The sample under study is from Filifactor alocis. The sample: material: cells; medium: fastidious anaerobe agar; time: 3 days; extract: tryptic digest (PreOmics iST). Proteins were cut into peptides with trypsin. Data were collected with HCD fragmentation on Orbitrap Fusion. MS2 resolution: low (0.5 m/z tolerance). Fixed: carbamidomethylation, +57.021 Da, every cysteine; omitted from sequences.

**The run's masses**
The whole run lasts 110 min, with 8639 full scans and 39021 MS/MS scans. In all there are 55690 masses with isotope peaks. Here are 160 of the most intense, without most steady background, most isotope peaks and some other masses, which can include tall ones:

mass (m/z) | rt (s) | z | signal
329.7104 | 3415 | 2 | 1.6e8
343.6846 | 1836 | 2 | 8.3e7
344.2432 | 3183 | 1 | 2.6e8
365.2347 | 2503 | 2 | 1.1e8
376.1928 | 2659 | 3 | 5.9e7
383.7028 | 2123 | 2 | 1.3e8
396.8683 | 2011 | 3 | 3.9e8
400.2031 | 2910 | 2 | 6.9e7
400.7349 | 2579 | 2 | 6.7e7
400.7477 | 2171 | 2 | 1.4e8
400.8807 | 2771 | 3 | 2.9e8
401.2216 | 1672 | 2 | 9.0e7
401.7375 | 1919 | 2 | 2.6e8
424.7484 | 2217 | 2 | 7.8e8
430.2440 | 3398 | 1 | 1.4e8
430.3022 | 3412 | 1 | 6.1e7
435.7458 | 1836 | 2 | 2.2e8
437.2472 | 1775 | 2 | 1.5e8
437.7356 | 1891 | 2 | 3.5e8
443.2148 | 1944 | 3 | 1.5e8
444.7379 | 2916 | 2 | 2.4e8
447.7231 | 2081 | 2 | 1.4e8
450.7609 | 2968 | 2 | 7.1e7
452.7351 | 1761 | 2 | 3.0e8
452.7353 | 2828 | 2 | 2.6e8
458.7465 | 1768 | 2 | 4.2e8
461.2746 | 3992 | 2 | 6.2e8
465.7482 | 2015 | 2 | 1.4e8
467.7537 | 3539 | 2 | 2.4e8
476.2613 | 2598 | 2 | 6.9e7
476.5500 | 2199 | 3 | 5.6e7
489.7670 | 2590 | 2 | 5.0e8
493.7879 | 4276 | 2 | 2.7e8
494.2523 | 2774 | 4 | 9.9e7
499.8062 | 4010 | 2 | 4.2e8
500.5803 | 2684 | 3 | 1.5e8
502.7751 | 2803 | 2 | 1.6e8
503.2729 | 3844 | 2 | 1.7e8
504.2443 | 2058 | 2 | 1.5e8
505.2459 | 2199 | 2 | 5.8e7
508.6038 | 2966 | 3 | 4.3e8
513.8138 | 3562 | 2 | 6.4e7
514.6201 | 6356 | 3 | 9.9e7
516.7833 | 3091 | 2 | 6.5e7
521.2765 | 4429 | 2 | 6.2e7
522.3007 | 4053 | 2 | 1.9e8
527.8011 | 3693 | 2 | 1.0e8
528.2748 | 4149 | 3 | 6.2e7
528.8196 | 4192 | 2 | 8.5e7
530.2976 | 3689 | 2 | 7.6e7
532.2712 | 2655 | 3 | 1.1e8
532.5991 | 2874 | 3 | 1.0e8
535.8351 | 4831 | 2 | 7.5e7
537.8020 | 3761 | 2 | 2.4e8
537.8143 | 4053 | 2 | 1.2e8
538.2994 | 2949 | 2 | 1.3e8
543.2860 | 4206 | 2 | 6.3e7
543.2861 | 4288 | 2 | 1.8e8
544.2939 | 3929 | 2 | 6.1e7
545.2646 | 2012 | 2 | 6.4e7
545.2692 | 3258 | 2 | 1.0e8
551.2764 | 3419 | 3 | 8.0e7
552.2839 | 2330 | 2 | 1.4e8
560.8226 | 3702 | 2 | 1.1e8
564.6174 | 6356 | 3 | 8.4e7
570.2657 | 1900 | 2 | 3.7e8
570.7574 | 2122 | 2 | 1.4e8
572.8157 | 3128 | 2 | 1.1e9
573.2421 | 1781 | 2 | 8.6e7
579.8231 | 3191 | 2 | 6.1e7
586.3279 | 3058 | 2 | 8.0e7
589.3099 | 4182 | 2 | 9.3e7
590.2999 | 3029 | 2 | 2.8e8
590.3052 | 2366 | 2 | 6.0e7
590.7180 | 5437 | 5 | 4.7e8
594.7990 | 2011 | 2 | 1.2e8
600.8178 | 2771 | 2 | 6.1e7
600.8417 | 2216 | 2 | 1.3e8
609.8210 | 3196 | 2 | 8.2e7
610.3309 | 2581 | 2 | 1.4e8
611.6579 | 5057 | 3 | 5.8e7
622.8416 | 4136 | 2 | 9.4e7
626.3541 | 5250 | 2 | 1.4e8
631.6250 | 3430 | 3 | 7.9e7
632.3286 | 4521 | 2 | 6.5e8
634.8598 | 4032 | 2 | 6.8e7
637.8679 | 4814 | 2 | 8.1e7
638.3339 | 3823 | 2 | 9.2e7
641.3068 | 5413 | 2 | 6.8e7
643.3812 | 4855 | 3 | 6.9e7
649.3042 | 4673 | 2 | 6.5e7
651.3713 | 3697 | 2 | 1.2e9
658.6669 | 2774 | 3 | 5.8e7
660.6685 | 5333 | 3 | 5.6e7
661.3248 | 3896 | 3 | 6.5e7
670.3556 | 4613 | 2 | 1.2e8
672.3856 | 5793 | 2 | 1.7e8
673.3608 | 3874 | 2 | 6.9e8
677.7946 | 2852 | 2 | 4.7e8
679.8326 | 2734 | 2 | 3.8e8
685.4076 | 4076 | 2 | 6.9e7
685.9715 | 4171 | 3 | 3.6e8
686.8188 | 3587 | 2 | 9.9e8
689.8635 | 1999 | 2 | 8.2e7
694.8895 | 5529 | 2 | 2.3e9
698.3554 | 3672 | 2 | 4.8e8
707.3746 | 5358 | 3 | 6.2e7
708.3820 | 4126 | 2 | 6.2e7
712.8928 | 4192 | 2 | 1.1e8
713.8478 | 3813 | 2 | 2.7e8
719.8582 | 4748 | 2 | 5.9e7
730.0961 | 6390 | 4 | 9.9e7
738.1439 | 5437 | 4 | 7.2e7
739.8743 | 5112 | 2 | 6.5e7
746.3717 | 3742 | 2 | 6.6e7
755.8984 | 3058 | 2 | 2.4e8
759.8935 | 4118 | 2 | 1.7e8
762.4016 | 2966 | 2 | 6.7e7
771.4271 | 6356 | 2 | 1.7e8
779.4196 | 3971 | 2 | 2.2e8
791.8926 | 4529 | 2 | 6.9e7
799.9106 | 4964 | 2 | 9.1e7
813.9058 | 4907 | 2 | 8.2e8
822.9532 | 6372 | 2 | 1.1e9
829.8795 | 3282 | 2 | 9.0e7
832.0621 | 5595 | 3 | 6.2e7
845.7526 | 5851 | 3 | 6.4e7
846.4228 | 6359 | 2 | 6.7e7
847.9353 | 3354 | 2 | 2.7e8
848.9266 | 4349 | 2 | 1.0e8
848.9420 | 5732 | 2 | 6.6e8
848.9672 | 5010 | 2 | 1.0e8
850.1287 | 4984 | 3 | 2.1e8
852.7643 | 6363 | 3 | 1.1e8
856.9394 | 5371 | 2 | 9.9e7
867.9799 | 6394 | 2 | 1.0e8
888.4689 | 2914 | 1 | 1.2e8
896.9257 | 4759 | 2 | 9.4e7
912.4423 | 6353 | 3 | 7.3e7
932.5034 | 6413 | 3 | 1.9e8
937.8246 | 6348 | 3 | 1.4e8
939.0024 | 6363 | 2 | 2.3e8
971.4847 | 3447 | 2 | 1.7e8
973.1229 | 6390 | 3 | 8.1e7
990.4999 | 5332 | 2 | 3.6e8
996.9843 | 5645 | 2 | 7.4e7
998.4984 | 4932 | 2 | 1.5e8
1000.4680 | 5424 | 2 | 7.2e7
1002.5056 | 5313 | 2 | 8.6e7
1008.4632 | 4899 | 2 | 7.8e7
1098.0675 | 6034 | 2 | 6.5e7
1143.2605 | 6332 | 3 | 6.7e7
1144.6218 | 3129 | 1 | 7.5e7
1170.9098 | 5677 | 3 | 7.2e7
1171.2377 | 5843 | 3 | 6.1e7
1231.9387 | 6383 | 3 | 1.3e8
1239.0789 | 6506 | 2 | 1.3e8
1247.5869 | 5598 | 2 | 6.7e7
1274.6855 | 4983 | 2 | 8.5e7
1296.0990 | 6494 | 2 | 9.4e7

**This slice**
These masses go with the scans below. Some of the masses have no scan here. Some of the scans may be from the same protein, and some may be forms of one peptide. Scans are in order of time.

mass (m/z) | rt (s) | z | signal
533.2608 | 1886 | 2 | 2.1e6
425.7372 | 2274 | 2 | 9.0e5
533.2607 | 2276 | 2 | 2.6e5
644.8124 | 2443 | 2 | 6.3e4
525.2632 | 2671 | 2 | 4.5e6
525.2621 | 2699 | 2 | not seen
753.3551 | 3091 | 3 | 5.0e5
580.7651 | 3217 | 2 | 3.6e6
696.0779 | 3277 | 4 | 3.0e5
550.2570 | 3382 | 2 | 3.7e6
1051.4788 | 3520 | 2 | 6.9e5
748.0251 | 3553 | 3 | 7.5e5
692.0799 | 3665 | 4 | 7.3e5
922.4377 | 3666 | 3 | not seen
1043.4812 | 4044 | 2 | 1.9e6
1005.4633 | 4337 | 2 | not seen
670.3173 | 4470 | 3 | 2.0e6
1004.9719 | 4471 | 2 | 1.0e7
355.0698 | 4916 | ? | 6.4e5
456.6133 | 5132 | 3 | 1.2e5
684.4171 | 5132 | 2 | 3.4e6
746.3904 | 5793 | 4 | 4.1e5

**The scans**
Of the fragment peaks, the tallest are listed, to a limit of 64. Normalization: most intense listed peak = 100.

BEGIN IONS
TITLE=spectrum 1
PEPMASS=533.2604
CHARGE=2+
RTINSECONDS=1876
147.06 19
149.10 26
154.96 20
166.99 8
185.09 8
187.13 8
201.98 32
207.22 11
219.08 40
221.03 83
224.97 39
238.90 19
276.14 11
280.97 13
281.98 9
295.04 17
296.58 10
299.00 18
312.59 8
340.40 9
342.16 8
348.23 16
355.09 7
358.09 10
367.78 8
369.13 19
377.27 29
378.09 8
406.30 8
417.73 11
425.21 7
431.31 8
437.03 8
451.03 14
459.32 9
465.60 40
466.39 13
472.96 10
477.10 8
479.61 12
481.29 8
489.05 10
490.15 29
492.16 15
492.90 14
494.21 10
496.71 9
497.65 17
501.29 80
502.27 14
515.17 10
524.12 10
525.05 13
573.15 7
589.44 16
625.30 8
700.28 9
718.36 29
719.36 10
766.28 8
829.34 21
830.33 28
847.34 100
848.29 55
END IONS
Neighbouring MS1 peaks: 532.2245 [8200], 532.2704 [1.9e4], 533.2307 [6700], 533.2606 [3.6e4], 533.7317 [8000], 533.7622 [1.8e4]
Candidate: AM(+15.99)EEVLTEK, probability 0.99
Peaks accounted for:
y1	147.06
b2	219.08
y2	276.14
b3	348.23
y3	377.27
y3 isotope	378.09
b4	477.10
y4	490.15
precursor-H2O++	524.12
y5	589.44
y6	718.36
y6 isotope	719.36
y7	847.34
y7 isotope	848.29

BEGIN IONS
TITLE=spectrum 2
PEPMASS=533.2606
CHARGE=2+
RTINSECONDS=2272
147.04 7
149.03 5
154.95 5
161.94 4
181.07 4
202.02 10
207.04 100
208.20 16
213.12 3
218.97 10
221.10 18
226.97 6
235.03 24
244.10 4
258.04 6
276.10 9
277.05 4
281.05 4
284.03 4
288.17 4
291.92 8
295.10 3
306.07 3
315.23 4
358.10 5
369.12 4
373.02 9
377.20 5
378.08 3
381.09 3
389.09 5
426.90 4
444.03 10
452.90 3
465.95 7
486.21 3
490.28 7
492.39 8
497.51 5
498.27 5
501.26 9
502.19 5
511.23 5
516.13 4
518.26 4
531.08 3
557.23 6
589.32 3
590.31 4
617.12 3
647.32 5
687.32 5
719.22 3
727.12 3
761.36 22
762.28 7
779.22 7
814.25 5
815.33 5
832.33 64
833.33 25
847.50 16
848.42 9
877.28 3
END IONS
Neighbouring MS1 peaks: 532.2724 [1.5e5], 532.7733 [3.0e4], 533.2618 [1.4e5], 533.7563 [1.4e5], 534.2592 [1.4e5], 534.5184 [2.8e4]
Same precursor as scan 1, but 7 min later. The peaks in common include scan 1's b2, y1, y2, y3, y4, y5 and y7.
Candidate: AM(+15.99)EEVLTEK, probability 0.90
Peaks accounted for:
y1	147.04
b2-NH3	202.02
b2	218.97
y2	276.10
y3	377.20
y4	490.28
y5	589.32
y7	847.50
y7 isotope	848.42

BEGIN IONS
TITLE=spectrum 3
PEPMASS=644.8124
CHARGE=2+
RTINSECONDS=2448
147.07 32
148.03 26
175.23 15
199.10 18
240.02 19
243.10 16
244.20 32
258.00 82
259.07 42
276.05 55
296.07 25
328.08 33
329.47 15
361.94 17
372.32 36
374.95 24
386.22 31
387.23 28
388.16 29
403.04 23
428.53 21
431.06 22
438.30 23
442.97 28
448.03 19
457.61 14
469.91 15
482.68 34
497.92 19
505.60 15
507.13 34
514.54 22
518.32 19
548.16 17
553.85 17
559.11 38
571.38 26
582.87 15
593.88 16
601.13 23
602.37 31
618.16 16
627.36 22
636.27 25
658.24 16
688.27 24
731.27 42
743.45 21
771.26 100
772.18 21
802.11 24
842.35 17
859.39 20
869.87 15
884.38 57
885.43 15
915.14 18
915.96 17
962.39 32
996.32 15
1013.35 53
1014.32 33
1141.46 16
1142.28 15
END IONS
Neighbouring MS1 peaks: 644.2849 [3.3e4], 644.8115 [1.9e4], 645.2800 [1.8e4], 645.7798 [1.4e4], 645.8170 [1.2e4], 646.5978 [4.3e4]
Candidate: KDGHYGIIEQE, probability 0.99
Peaks accounted for:
y1	148.03
b2	244.20
y2-H2O	258.00
y2	276.05
b7++	386.22
y4	518.32
b10++	571.38
b5	601.13
b6	658.24
y6	688.27
b7	771.26
b7 isotope	772.18
b8	884.38
b8 isotope	885.43
b9-NH3	996.32
b9	1013.35
b9 isotope	1014.32
b10	1141.46

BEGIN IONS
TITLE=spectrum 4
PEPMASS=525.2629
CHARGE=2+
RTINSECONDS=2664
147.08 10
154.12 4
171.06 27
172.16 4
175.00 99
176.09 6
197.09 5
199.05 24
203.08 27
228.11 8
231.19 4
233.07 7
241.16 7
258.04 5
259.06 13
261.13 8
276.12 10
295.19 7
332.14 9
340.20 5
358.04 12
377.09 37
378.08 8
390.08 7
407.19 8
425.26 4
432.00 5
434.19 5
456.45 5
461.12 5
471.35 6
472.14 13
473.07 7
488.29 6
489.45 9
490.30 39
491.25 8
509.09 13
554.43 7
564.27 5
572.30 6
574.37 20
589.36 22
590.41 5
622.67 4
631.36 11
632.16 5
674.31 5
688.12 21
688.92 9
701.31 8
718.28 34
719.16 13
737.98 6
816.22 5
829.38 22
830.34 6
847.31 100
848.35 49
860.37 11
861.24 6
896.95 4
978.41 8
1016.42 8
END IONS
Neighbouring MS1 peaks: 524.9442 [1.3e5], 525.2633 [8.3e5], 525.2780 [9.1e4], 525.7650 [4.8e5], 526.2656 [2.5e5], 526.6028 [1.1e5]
Against scan 1, this peptide measures about 16.00 Da lighter. Shared peaks include that scan's y1, y2, y3, y4, y5, y6 and y7. Moved by the same mass: scan 1's b2 to 203.08, b3 to 332.14, b4 to 461.12.
Candidate: AMEEVLTEK, probability 0.99
Peaks accounted for:
y1	147.08
a2	175.00
b2	203.08
y2-H2O	258.04
y2-NH3	259.06
y2	276.12
y5++	295.19
b3	332.14
y3	377.09
y3 isotope	378.08
b4	461.12
y4	490.30
y4 isotope	491.25
y5-NH3	572.30
y5	589.36
y5 isotope	590.41
y6-NH3	701.31
y6	718.28
y6 isotope	719.16
y7-H2O	829.38
y7	847.31
y7 isotope	848.35
y8	978.41

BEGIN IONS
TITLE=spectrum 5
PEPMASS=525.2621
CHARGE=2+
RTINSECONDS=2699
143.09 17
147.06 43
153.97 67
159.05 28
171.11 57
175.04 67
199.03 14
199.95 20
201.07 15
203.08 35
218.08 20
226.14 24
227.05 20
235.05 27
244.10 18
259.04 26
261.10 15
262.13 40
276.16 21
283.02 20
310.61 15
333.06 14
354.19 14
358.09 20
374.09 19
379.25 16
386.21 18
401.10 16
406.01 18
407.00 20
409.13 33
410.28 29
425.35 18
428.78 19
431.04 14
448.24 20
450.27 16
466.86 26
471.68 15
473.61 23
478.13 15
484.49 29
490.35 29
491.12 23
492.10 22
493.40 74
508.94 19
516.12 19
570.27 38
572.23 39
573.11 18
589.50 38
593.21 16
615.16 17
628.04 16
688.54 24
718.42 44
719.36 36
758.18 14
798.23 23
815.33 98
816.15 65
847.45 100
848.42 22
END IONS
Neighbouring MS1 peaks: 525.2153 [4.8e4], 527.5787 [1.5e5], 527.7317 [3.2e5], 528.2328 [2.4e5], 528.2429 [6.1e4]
Same precursor as scan 4. The peaks in common include that scan's b2, y1, y2, y4, y5, y6 and y7.
Candidate: AMEEVLTEK, probability 0.95
Peaks accounted for:
y1	147.06
a2	175.04
b2	203.08
y2	276.16
y4	490.35
y5	589.50
y6	718.42
y7	847.45
y7 isotope	848.42

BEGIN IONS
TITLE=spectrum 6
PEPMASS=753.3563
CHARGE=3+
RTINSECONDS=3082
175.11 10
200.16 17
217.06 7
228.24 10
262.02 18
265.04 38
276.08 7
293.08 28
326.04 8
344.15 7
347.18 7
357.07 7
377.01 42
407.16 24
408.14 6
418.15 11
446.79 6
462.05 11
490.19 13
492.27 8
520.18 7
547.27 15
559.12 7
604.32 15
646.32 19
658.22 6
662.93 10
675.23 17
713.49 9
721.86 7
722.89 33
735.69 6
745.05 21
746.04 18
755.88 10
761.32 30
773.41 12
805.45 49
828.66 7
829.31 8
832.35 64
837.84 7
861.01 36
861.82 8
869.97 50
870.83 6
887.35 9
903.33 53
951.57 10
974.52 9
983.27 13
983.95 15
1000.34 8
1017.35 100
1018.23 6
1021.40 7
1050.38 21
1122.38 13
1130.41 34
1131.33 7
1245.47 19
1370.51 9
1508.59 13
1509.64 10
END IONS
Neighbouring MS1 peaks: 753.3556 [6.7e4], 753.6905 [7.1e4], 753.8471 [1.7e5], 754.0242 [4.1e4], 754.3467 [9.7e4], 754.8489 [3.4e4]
Candidate: YENIETPSSDTETM(+15.99)EIVKR, probability 0.99
Peaks accounted for:
y1	175.11
a2	265.04
b2	293.08
b3	407.16
b3 isotope	408.14
y7++	446.79
a4	492.27
b4	520.18
y11++	662.93
y6-H2O	773.41
y14++	805.45
b7-H2O	829.31
y15-H2O++	861.01
y15++	869.97
y17-H2O++	974.52
y17++	983.95
y9	1122.38
y13	1508.59
y13 isotope	1509.64

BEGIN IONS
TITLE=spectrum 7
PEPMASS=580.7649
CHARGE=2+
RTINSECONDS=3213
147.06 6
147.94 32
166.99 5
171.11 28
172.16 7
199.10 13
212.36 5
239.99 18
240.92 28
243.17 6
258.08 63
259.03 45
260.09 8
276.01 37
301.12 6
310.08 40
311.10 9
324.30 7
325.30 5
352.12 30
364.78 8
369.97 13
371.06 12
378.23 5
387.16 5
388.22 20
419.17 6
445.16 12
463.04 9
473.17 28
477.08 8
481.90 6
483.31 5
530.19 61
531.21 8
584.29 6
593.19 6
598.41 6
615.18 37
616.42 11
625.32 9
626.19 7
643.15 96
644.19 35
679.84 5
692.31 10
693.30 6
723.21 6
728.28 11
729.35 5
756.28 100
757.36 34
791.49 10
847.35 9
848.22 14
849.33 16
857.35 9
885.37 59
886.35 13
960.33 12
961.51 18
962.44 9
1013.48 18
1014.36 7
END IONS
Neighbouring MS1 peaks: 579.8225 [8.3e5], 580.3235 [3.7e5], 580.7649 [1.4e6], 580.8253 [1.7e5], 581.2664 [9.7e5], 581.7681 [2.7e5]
Against scan 3, the neutral mass is about 128.10 Da lighter. Shared peaks include scan 3's y1 and y2. Shifted by that mass: scan 3's b5 to 473.17 (b4 here), b6 to 530.19 (b5 here), b7 to 643.15 (b6 here), b8 to 756.28 (b7 here), b9 to 885.37 (b8 here).
Candidate: DGHYGIIEQE, probability 0.99
Peaks accounted for:
y1	147.94
y2	276.01
b3	310.08
y3-H2O	387.16
y3-NH3	388.22
a4	445.16
b4	473.17
b5	530.19
b5 isotope	531.21
b6-H2O	625.32
b6	643.15
b6 isotope	644.19
b7	756.28
b7 isotope	757.36
a8	857.35
b8	885.37
b8 isotope	886.35
b9	1013.48
b9 isotope	1014.36

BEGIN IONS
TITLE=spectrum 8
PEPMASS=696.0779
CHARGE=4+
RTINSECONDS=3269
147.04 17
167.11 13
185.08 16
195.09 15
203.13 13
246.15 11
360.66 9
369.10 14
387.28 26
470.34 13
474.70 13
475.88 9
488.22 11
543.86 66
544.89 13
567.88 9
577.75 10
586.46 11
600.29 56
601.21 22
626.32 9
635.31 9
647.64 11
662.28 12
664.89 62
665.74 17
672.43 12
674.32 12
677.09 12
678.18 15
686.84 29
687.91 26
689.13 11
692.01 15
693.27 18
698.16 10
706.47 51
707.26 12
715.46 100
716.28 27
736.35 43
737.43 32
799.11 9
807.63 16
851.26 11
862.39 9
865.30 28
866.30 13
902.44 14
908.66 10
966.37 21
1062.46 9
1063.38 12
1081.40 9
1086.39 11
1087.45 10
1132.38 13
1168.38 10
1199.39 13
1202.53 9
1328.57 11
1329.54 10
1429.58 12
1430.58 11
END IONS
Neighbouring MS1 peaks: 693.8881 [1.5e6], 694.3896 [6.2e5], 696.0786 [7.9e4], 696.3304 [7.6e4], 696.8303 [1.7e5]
Candidate: GHDTIRYENIETPSSDTETM(+15.99)EIVK, probability 0.99
Peaks accounted for:
y1	147.04
a2	167.11
b2	195.09
y2	246.15
y4	488.22
b9++	543.86
b10++	600.29
y5	635.31
b6-H2O	662.28
b11++	664.89
b12-H2O++	706.47
b12++	715.46
y6	736.35
b14++	807.63
y7	865.30
y7 isotope	866.30
b16++ or y23+++	908.66
y8	966.37
y9-H2O	1063.38
y9	1081.40
b9	1086.39
y10	1168.38
b10	1199.39
b11	1328.57
b11 isotope	1329.54
b12	1429.58
b12 isotope	1430.58

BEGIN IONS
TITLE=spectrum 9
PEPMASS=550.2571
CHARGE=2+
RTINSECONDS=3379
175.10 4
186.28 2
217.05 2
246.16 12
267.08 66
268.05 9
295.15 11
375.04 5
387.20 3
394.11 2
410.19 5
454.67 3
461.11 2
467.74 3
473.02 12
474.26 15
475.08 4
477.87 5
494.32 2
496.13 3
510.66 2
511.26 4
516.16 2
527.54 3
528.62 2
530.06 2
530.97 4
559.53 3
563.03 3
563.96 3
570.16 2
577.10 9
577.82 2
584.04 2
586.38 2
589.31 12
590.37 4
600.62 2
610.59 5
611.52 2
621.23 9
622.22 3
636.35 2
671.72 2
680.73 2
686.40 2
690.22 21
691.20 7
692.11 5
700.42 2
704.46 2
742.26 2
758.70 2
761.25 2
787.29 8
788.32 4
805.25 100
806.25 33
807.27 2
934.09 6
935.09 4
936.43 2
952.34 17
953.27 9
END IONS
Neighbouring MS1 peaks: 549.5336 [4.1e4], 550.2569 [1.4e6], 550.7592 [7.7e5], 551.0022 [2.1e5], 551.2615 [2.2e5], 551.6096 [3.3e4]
Candidate: FFDTDVEAR, probability 0.99
Peaks accounted for:
y1	175.10
y2	246.16
a2	267.08
b2	295.15
y3	375.04
b3	410.19
y4	474.26
y4 isotope	475.08
b4	511.26
y5	589.31
y5 isotope	590.37
y6	690.22
y6 isotope	691.20
y7-H2O	787.29
y7	805.25
y7 isotope	806.25
y8	952.34
y8 isotope	953.27

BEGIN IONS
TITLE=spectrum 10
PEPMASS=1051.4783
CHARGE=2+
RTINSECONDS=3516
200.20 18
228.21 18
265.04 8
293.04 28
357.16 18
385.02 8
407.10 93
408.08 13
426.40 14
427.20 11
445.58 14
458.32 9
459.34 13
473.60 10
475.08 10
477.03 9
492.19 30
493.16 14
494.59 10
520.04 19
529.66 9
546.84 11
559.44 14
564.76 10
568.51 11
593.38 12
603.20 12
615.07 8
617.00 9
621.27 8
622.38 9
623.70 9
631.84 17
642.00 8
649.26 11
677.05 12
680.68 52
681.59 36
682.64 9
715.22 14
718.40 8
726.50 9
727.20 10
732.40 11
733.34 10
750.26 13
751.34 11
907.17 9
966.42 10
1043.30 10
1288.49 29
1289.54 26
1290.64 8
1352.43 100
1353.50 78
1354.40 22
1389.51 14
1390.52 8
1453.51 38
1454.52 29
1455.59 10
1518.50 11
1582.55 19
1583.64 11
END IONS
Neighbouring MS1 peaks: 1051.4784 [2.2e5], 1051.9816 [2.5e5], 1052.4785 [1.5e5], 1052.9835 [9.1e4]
Relative to scan 6, this peptide measures about 156.11 Da lighter. The peaks in common include that scan's b2, b3 and b4. Moved by the same mass, divided by the ion's charge: that scan's y9 to 966.42 (y8 here), y13 to 1352.43 (y12 here), y14++ to 727.20 (y13++ here).
Candidate: YENIETPSSDTETM(+15.99)EIVK, probability 0.90
Peaks accounted for:
a2	265.04
b2	293.04
b3	407.10
b3 isotope	408.08
a4	492.19
b4	520.04
a5	621.27
b5	649.26
y13++	727.20
b6	750.26
y8	966.42
y12	1352.43
y12 isotope	1353.50
y13	1453.51
y13 isotope	1454.52
y14	1582.55
y14 isotope	1583.64

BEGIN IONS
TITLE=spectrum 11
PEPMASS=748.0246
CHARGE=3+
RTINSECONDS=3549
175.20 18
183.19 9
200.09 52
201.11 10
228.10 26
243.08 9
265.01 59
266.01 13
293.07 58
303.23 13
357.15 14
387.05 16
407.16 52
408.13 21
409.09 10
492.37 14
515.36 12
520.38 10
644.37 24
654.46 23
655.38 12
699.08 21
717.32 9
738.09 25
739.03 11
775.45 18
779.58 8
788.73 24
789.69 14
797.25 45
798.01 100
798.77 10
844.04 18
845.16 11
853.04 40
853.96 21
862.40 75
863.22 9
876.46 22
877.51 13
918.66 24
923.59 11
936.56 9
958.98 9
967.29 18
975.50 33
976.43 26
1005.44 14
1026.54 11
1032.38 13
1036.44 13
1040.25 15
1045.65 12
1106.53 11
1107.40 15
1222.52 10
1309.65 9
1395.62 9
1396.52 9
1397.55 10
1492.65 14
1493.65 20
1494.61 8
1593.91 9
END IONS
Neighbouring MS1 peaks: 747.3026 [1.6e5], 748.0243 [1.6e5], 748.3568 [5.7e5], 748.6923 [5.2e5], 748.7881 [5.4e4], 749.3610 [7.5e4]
Compared with scan 6, this peptide measures about 16.00 Da lighter. The peaks in common include that scan's b2, b3 and y1. Shifted by that mass, divided by the ion's charge: that scan's y9 to 1106.53, y13 to 1492.65, y14++ to 797.25, y15++ to 862.40, y17++ to 975.50.
Candidate: YENIETPSSDTETMEIVKR, probability 0.99
Peaks accounted for:
y1	175.20
a2	265.01
b2	293.07
y2	303.23
b3	407.16
y4	515.36
y5	644.37
y6	775.45
y14++	797.25
y15-H2O++	853.04
y15++	862.40
y7	876.46
y7 isotope	877.51
y16++	918.66
y17++	975.50
y8	1005.44
y18++	1040.25
y9	1106.53
y12	1395.62
y12 isotope	1396.52
y13	1492.65
y14	1593.91

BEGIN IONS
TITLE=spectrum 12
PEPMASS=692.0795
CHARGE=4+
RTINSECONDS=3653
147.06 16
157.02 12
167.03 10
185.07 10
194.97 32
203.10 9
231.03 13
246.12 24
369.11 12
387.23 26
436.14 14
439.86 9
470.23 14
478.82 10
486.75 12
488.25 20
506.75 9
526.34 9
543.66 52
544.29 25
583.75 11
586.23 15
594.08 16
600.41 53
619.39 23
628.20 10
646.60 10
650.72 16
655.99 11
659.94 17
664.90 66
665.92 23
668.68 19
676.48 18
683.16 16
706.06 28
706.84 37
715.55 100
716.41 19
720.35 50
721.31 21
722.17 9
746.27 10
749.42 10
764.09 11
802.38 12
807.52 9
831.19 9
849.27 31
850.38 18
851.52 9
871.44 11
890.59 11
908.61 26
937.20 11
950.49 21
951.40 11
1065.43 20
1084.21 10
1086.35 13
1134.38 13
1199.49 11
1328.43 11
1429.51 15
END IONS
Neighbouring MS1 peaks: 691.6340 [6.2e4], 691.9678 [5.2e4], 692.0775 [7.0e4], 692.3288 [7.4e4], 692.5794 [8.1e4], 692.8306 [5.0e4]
Relative to scan 8, this peptide measures about 15.99 Da lighter. The peaks in common include that scan's b11, b11++, b12, b12++, b14++, y1, y2 and y4. Moved by the same mass: scan 8's y5 to 619.39, y6 to 720.35, y7 to 849.27, y8 to 950.49, y9 to 1065.43.
Candidate: GHDTIRYENIETPSSDTETMEIVK, probability 0.99
Peaks accounted for:
y1	147.06
a2	167.03
b2	194.97
y2	246.12
y4-H2O	470.23
b8++	486.75
y4	488.25
b9++	543.66
b10++	600.41
y5	619.39
y12-H2O++	659.94
b11++	664.90
y12++	668.68
b12++	715.55
y6	720.35
y6 isotope	721.31
b13++	764.09
b14++	807.52
y7	849.27
y7 isotope	850.38
b16++	908.61
y8	950.49
y8 isotope	951.40
y9	1065.43
b9	1086.35
b10	1199.49
b11	1328.43
b12	1429.51

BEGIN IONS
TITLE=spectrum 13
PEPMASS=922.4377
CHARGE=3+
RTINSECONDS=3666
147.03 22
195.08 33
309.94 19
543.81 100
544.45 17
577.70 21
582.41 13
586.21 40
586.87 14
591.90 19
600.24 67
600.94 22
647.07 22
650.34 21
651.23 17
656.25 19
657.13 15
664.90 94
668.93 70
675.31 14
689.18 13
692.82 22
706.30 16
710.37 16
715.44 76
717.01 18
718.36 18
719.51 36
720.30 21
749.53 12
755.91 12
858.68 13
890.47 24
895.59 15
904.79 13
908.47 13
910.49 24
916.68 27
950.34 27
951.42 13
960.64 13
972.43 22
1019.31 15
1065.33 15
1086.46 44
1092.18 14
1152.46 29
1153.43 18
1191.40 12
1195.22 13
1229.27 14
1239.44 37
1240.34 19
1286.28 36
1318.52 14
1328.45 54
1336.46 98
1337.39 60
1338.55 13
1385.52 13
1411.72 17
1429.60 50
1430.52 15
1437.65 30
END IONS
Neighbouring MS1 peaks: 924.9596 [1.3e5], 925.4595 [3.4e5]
Same neutral mass as scan 12, in a different charge state and at about the same time. The peaks in common include scan 12's b11++, b12, b12++, b16++, y1, y8, y9 and y12++.
Candidate: GHDTIRYENIETPSSDTETMEIVK, probability 0.99
Peaks accounted for:
y1	147.03
b2	195.08
b3	309.94
b9++	543.81
b10++	600.24
b11++	664.90
y12++	668.93
b12-H2O++	706.30
y13-H2O++ or b19-H2O+++	710.37
b12++	715.44
y13++	719.51
b16++	908.47
precursor-H2O+++	916.68
y8	950.34
y8 isotope	951.42
b8	972.43
y9	1065.33
b9	1086.46
y10	1152.46
y10 isotope	1153.43
y11	1239.44
y11 isotope	1240.34
y22++	1286.28
b11	1328.45
y12	1336.46
y12 isotope	1337.39
b12	1429.60
b12 isotope	1430.52
y13	1437.65

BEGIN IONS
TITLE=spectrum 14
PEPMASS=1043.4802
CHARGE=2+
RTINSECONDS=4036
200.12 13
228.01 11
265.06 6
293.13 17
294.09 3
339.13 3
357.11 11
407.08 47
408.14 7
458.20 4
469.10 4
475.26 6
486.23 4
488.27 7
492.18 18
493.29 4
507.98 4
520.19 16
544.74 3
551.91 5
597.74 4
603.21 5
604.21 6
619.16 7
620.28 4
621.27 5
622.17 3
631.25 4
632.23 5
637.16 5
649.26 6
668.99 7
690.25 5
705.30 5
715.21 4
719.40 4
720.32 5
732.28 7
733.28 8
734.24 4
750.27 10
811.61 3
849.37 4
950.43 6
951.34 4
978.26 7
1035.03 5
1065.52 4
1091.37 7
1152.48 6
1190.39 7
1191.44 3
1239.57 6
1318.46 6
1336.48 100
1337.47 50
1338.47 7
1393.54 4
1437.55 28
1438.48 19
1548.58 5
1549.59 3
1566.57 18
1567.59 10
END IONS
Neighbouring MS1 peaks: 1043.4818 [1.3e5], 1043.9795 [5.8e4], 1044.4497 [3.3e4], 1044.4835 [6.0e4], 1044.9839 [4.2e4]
Compared with scan 10, the neutral mass is about 16.00 Da lighter. The peaks in common include scan 10's b2, b3, b4, b5 and b6. Moved by the same mass, divided by the ion's charge: scan 10's y8 to 950.43, y12 to 1336.48, y13 to 1437.55, y13++ to 719.40, y14 to 1566.57.
Candidate: YENIETPSSDTETMEIVK, probability 0.99
Peaks accounted for:
y2-H2O	228.01
a2	265.06
b2	293.13
b3	407.08
b3 isotope	408.14
y4	488.27
a4	492.18
b4	520.19
y5	619.16
a5	621.27
b5-H2O	631.25
b5-NH3	632.23
b5	649.26
y12++	668.99
y13++	719.40
y6	720.32
b6-H2O	732.28
b6-NH3	733.28
b6-NH3 isotope	734.24
b6	750.27
y7	849.37
y8	950.43
y8 isotope	951.34
y9	1065.52
y10	1152.48
y11	1239.57
y12-H2O	1318.46
y12	1336.48
y12 isotope	1337.47
y13	1437.55
y13 isotope	1438.48
y14-H2O	1548.58
y14	1566.57
y14 isotope	1567.59

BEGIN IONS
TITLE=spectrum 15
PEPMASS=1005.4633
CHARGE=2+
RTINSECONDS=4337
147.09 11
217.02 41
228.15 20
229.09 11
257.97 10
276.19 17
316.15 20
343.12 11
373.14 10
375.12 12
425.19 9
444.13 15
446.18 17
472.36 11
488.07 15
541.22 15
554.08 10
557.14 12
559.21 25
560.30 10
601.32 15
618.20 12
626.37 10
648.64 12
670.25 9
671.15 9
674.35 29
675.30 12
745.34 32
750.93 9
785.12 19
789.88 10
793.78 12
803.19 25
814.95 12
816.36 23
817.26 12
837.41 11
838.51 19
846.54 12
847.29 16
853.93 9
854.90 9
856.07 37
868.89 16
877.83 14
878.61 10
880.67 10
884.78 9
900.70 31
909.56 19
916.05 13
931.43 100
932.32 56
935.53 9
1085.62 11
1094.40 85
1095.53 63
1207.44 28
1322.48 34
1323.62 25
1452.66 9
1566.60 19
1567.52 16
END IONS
Candidate: SEVQDEDLYN(+0.98)AADLAVEK, probability 0.98
Peaks accounted for:
y1	147.09
b2	217.02
y2-H2O	257.97
y2	276.19
b3	316.15
y3	375.12
b4	444.13
y4	446.18
b5-H2O or y5-H2O	541.22
y5 or b5	559.21
b6-H2O	670.25
y6	674.35
y6 isotope	675.30
y7	745.34
b7-H2O	785.12
b7	803.19
y8	816.36
y8 isotope	817.26
y9	931.43
y9 isotope	932.32
y10	1094.40
y10 isotope	1095.53
y11	1207.44
y12	1322.48
y12 isotope	1323.62
y14	1566.60
y14 isotope	1567.52

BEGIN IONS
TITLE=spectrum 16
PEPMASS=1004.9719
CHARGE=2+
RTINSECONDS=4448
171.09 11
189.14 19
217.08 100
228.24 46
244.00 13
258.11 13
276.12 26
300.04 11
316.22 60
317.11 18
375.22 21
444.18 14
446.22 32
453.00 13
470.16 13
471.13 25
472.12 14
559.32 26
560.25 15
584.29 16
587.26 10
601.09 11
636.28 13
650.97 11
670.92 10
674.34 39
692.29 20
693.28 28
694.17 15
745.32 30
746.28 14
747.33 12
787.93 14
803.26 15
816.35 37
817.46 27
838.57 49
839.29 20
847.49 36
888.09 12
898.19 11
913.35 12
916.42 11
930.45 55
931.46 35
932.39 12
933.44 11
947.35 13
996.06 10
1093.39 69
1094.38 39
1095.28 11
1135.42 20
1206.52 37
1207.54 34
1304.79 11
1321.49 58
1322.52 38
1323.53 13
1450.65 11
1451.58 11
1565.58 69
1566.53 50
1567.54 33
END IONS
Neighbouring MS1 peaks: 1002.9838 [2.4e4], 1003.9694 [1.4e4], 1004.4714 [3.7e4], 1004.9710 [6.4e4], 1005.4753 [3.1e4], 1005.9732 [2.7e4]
Compared with scan 15, the neutral mass is about 0.98 Da lighter. Shared peaks include scan 15's b4, b7, y2, y3, y4, y6, y7 and y8.
Candidate: SEVQDEDLYNAADLAVEK, probability 0.99
Peaks accounted for:
a2	189.14
b2	217.08
y2-H2O	258.11
y2	276.12
b3	316.22
y3	375.22
b4	444.18
y4	446.22
y5 or b5	559.32
y6	674.34
y7	745.32
y7 isotope	746.28
b7	803.26
y8	816.35
y15++	847.49
b8-H2O	898.19
y9-NH3	913.35
b8	916.42
y9	930.45
y9 isotope	931.46
precursor-H2O++	996.06
y10	1093.39
y10 isotope	1094.38
y11	1206.52
y11 isotope	1207.54
y12	1321.49
y12 isotope	1322.52
y13 or b13	1450.65
y14	1565.58
y14 isotope	1566.53

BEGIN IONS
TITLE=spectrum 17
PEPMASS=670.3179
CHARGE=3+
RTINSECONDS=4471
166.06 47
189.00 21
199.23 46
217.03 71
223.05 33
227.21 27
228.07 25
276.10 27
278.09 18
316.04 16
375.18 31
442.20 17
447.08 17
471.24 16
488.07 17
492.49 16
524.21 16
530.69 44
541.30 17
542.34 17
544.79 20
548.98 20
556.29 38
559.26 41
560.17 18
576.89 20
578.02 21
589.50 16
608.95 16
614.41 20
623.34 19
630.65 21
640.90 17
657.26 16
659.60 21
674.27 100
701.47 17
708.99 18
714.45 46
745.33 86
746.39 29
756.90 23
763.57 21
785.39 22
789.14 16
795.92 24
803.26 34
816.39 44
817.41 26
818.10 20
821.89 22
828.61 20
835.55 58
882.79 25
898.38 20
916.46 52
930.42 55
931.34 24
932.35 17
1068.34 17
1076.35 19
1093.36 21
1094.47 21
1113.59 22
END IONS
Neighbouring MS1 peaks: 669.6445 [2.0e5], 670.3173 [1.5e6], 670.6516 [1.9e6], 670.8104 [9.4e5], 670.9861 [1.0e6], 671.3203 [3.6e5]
Same neutral mass as scan 16, at another charge and at about the same time. Shared peaks include scan 16's b8, y2, y3, y6, y7, y8, y9 and y10.
Candidate: SEVQDEDLYNAADLAVEK, probability 0.99
Peaks accounted for:
a2	189.00
b2	217.03
y2	276.10
b3	316.04
y3	375.18
y5-H2O	541.30
y5	559.26
y5 isotope	560.17
y6-NH3	657.26
y6	674.27
y7	745.33
y7 isotope	746.39
b7	803.26
y8	816.39
y8 isotope	817.41
b15++	818.10
b8-H2O	898.38
b8	916.46
y9	930.42
y9 isotope	931.34
y10	1093.36

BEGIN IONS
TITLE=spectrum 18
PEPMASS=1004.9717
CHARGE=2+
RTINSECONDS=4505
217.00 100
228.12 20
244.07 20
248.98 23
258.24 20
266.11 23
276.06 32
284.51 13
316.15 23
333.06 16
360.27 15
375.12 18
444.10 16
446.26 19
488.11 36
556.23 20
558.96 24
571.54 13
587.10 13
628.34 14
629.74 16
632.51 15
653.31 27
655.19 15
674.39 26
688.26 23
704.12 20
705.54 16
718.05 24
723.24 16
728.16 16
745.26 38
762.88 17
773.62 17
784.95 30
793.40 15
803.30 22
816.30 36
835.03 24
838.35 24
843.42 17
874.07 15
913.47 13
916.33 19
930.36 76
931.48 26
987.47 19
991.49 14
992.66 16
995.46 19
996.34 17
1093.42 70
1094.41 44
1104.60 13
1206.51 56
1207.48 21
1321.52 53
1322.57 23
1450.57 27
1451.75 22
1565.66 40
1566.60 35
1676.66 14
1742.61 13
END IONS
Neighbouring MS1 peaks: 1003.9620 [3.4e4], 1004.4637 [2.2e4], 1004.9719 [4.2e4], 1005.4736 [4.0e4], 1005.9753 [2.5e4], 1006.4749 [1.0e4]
The same precursor as scan 16. Shared peaks include scan 16's y6, y7, y8, y9, y10, y11, y12 and y14.
Candidate: SEVQDEDLYNAADLAVEK, probability 0.99
Peaks accounted for:
b2	217.00
y2	276.06
b3	316.15
y3	375.12
b4	444.10
y4	446.26
y6	674.39
b6	688.26
y7	745.26
b7	803.30
y8	816.30
b8	916.33
y9	930.36
y9 isotope	931.48
y10	1093.42
y10 isotope	1094.41
y11	1206.51
y11 isotope	1207.48
y12	1321.52
y12 isotope	1322.57
y13	1450.57
y13 isotope	1451.75
y14	1565.66
y14 isotope	1566.60
y15-NH3	1676.66

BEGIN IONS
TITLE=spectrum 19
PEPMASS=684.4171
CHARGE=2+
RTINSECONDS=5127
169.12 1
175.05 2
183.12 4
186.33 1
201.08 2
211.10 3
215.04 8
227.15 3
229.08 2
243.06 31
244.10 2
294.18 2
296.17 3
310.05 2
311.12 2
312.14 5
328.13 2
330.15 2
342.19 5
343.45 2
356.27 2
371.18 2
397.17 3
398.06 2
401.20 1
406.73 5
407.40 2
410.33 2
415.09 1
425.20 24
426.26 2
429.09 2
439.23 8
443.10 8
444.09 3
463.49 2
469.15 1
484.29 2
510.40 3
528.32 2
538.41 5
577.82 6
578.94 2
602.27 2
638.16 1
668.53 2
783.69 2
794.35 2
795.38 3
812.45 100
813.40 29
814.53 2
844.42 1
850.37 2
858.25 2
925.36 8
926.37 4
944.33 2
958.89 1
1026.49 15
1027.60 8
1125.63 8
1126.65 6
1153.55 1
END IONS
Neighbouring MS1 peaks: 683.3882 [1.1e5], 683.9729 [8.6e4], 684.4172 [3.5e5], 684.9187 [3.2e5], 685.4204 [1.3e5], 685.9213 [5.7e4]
Candidate: IEVTIPLGSGIIR, probability 0.99
Peaks accounted for:
y1	175.05
a2	215.04
b2	243.06
b3	342.19
y8++	406.73
b4-H2O	425.20
b4-H2O isotope	426.26
b4	443.10
b4 isotope	444.09
b5-H2O	538.41
y6	602.27
y8	812.45
y8 isotope	813.40
y9	925.36
y9 isotope	926.37
y10	1026.49
y10 isotope	1027.60
y11	1125.63
y11 isotope	1126.65

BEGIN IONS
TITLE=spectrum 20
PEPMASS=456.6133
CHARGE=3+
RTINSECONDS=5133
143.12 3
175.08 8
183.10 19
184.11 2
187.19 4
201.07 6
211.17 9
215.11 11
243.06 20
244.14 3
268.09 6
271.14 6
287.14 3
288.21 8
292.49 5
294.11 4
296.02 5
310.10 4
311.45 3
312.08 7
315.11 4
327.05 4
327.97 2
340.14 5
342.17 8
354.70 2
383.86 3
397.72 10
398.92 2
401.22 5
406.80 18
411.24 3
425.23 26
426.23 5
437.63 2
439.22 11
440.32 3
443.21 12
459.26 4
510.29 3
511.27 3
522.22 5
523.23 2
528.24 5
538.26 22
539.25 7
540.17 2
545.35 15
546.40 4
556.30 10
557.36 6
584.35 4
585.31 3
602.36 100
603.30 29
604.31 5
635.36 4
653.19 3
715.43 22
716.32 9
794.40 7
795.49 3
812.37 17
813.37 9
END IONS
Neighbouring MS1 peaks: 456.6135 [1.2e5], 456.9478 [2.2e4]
Same neutral mass as scan 19, in a different charge state and at about the same time. The peaks in common include that scan's b2, b3, b4, y1, y6, y8 and y8++.
Candidate: IEVTIPLGSGIIR, probability 0.99
Peaks accounted for:
y1	175.08
a2	215.11
b2	243.06
y2-NH3	271.14
y2	288.21
b3	342.17
y8-H2O++	397.72
y3	401.22
y8++	406.80
b4-H2O	425.23
b4-H2O isotope	426.23
b4	443.21
b5-H2O	538.26
b5-H2O isotope	539.25
y5	545.35
y5 isotope	546.40
b5	556.30
y6	602.36
y6 isotope	603.30
b6-H2O	635.36
y7	715.43
y7 isotope	716.32
y8	812.37
y8 isotope	813.37

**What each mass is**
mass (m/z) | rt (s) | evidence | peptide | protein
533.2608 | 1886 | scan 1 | AM(+15.99)EEVLTEK | hpf
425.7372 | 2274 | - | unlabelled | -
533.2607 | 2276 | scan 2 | AM(+15.99)EEVLTEK | hpf
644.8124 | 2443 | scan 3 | KDGHYGIIEQE | hpf
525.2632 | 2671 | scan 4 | AMEEVLTEK | hpf
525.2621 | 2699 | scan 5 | AMEEVLTEK | hpf
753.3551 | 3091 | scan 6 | YENIETPSSDTETM(+15.99)EIVKR | hpf
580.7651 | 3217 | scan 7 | DGHYGIIEQE | hpf
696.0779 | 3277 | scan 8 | GHDTIRYENIETPSSDTETM(+15.99)EIVK | hpf
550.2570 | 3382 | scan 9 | FFDTDVEAR | hpf
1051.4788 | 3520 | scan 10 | YENIETPSSDTETM(+15.99)EIVK | hpf
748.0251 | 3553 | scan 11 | YENIETPSSDTETMEIVKR | hpf
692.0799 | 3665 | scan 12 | GHDTIRYENIETPSSDTETMEIVK | hpf
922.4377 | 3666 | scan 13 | GHDTIRYENIETPSSDTETMEIVK | hpf
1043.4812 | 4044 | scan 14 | YENIETPSSDTETMEIVK | hpf
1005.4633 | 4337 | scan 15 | SEVQDEDLYN(+0.98)AADLAVEK | hpf
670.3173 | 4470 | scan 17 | SEVQDEDLYNAADLAVEK | hpf
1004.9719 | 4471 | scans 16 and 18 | SEVQDEDLYNAADLAVEK | hpf
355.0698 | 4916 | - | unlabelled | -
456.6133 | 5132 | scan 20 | IEVTIPLGSGIIR | hpf
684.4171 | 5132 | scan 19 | IEVTIPLGSGIIR | hpf
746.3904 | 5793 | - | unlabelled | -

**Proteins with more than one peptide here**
- Scans 1, 2, 3, 4, 5, 6, 7, 8, 9, 10, 11, 12, 13, 14, 15, 16, 17, 18, 19 and 20: 9 peptides of Ribosome hibernation promoting factor (hpf, D6GT75). These scans cover residues 15-23, 30-38, 50-80, 96-120 and 162-172 of its 172 residues.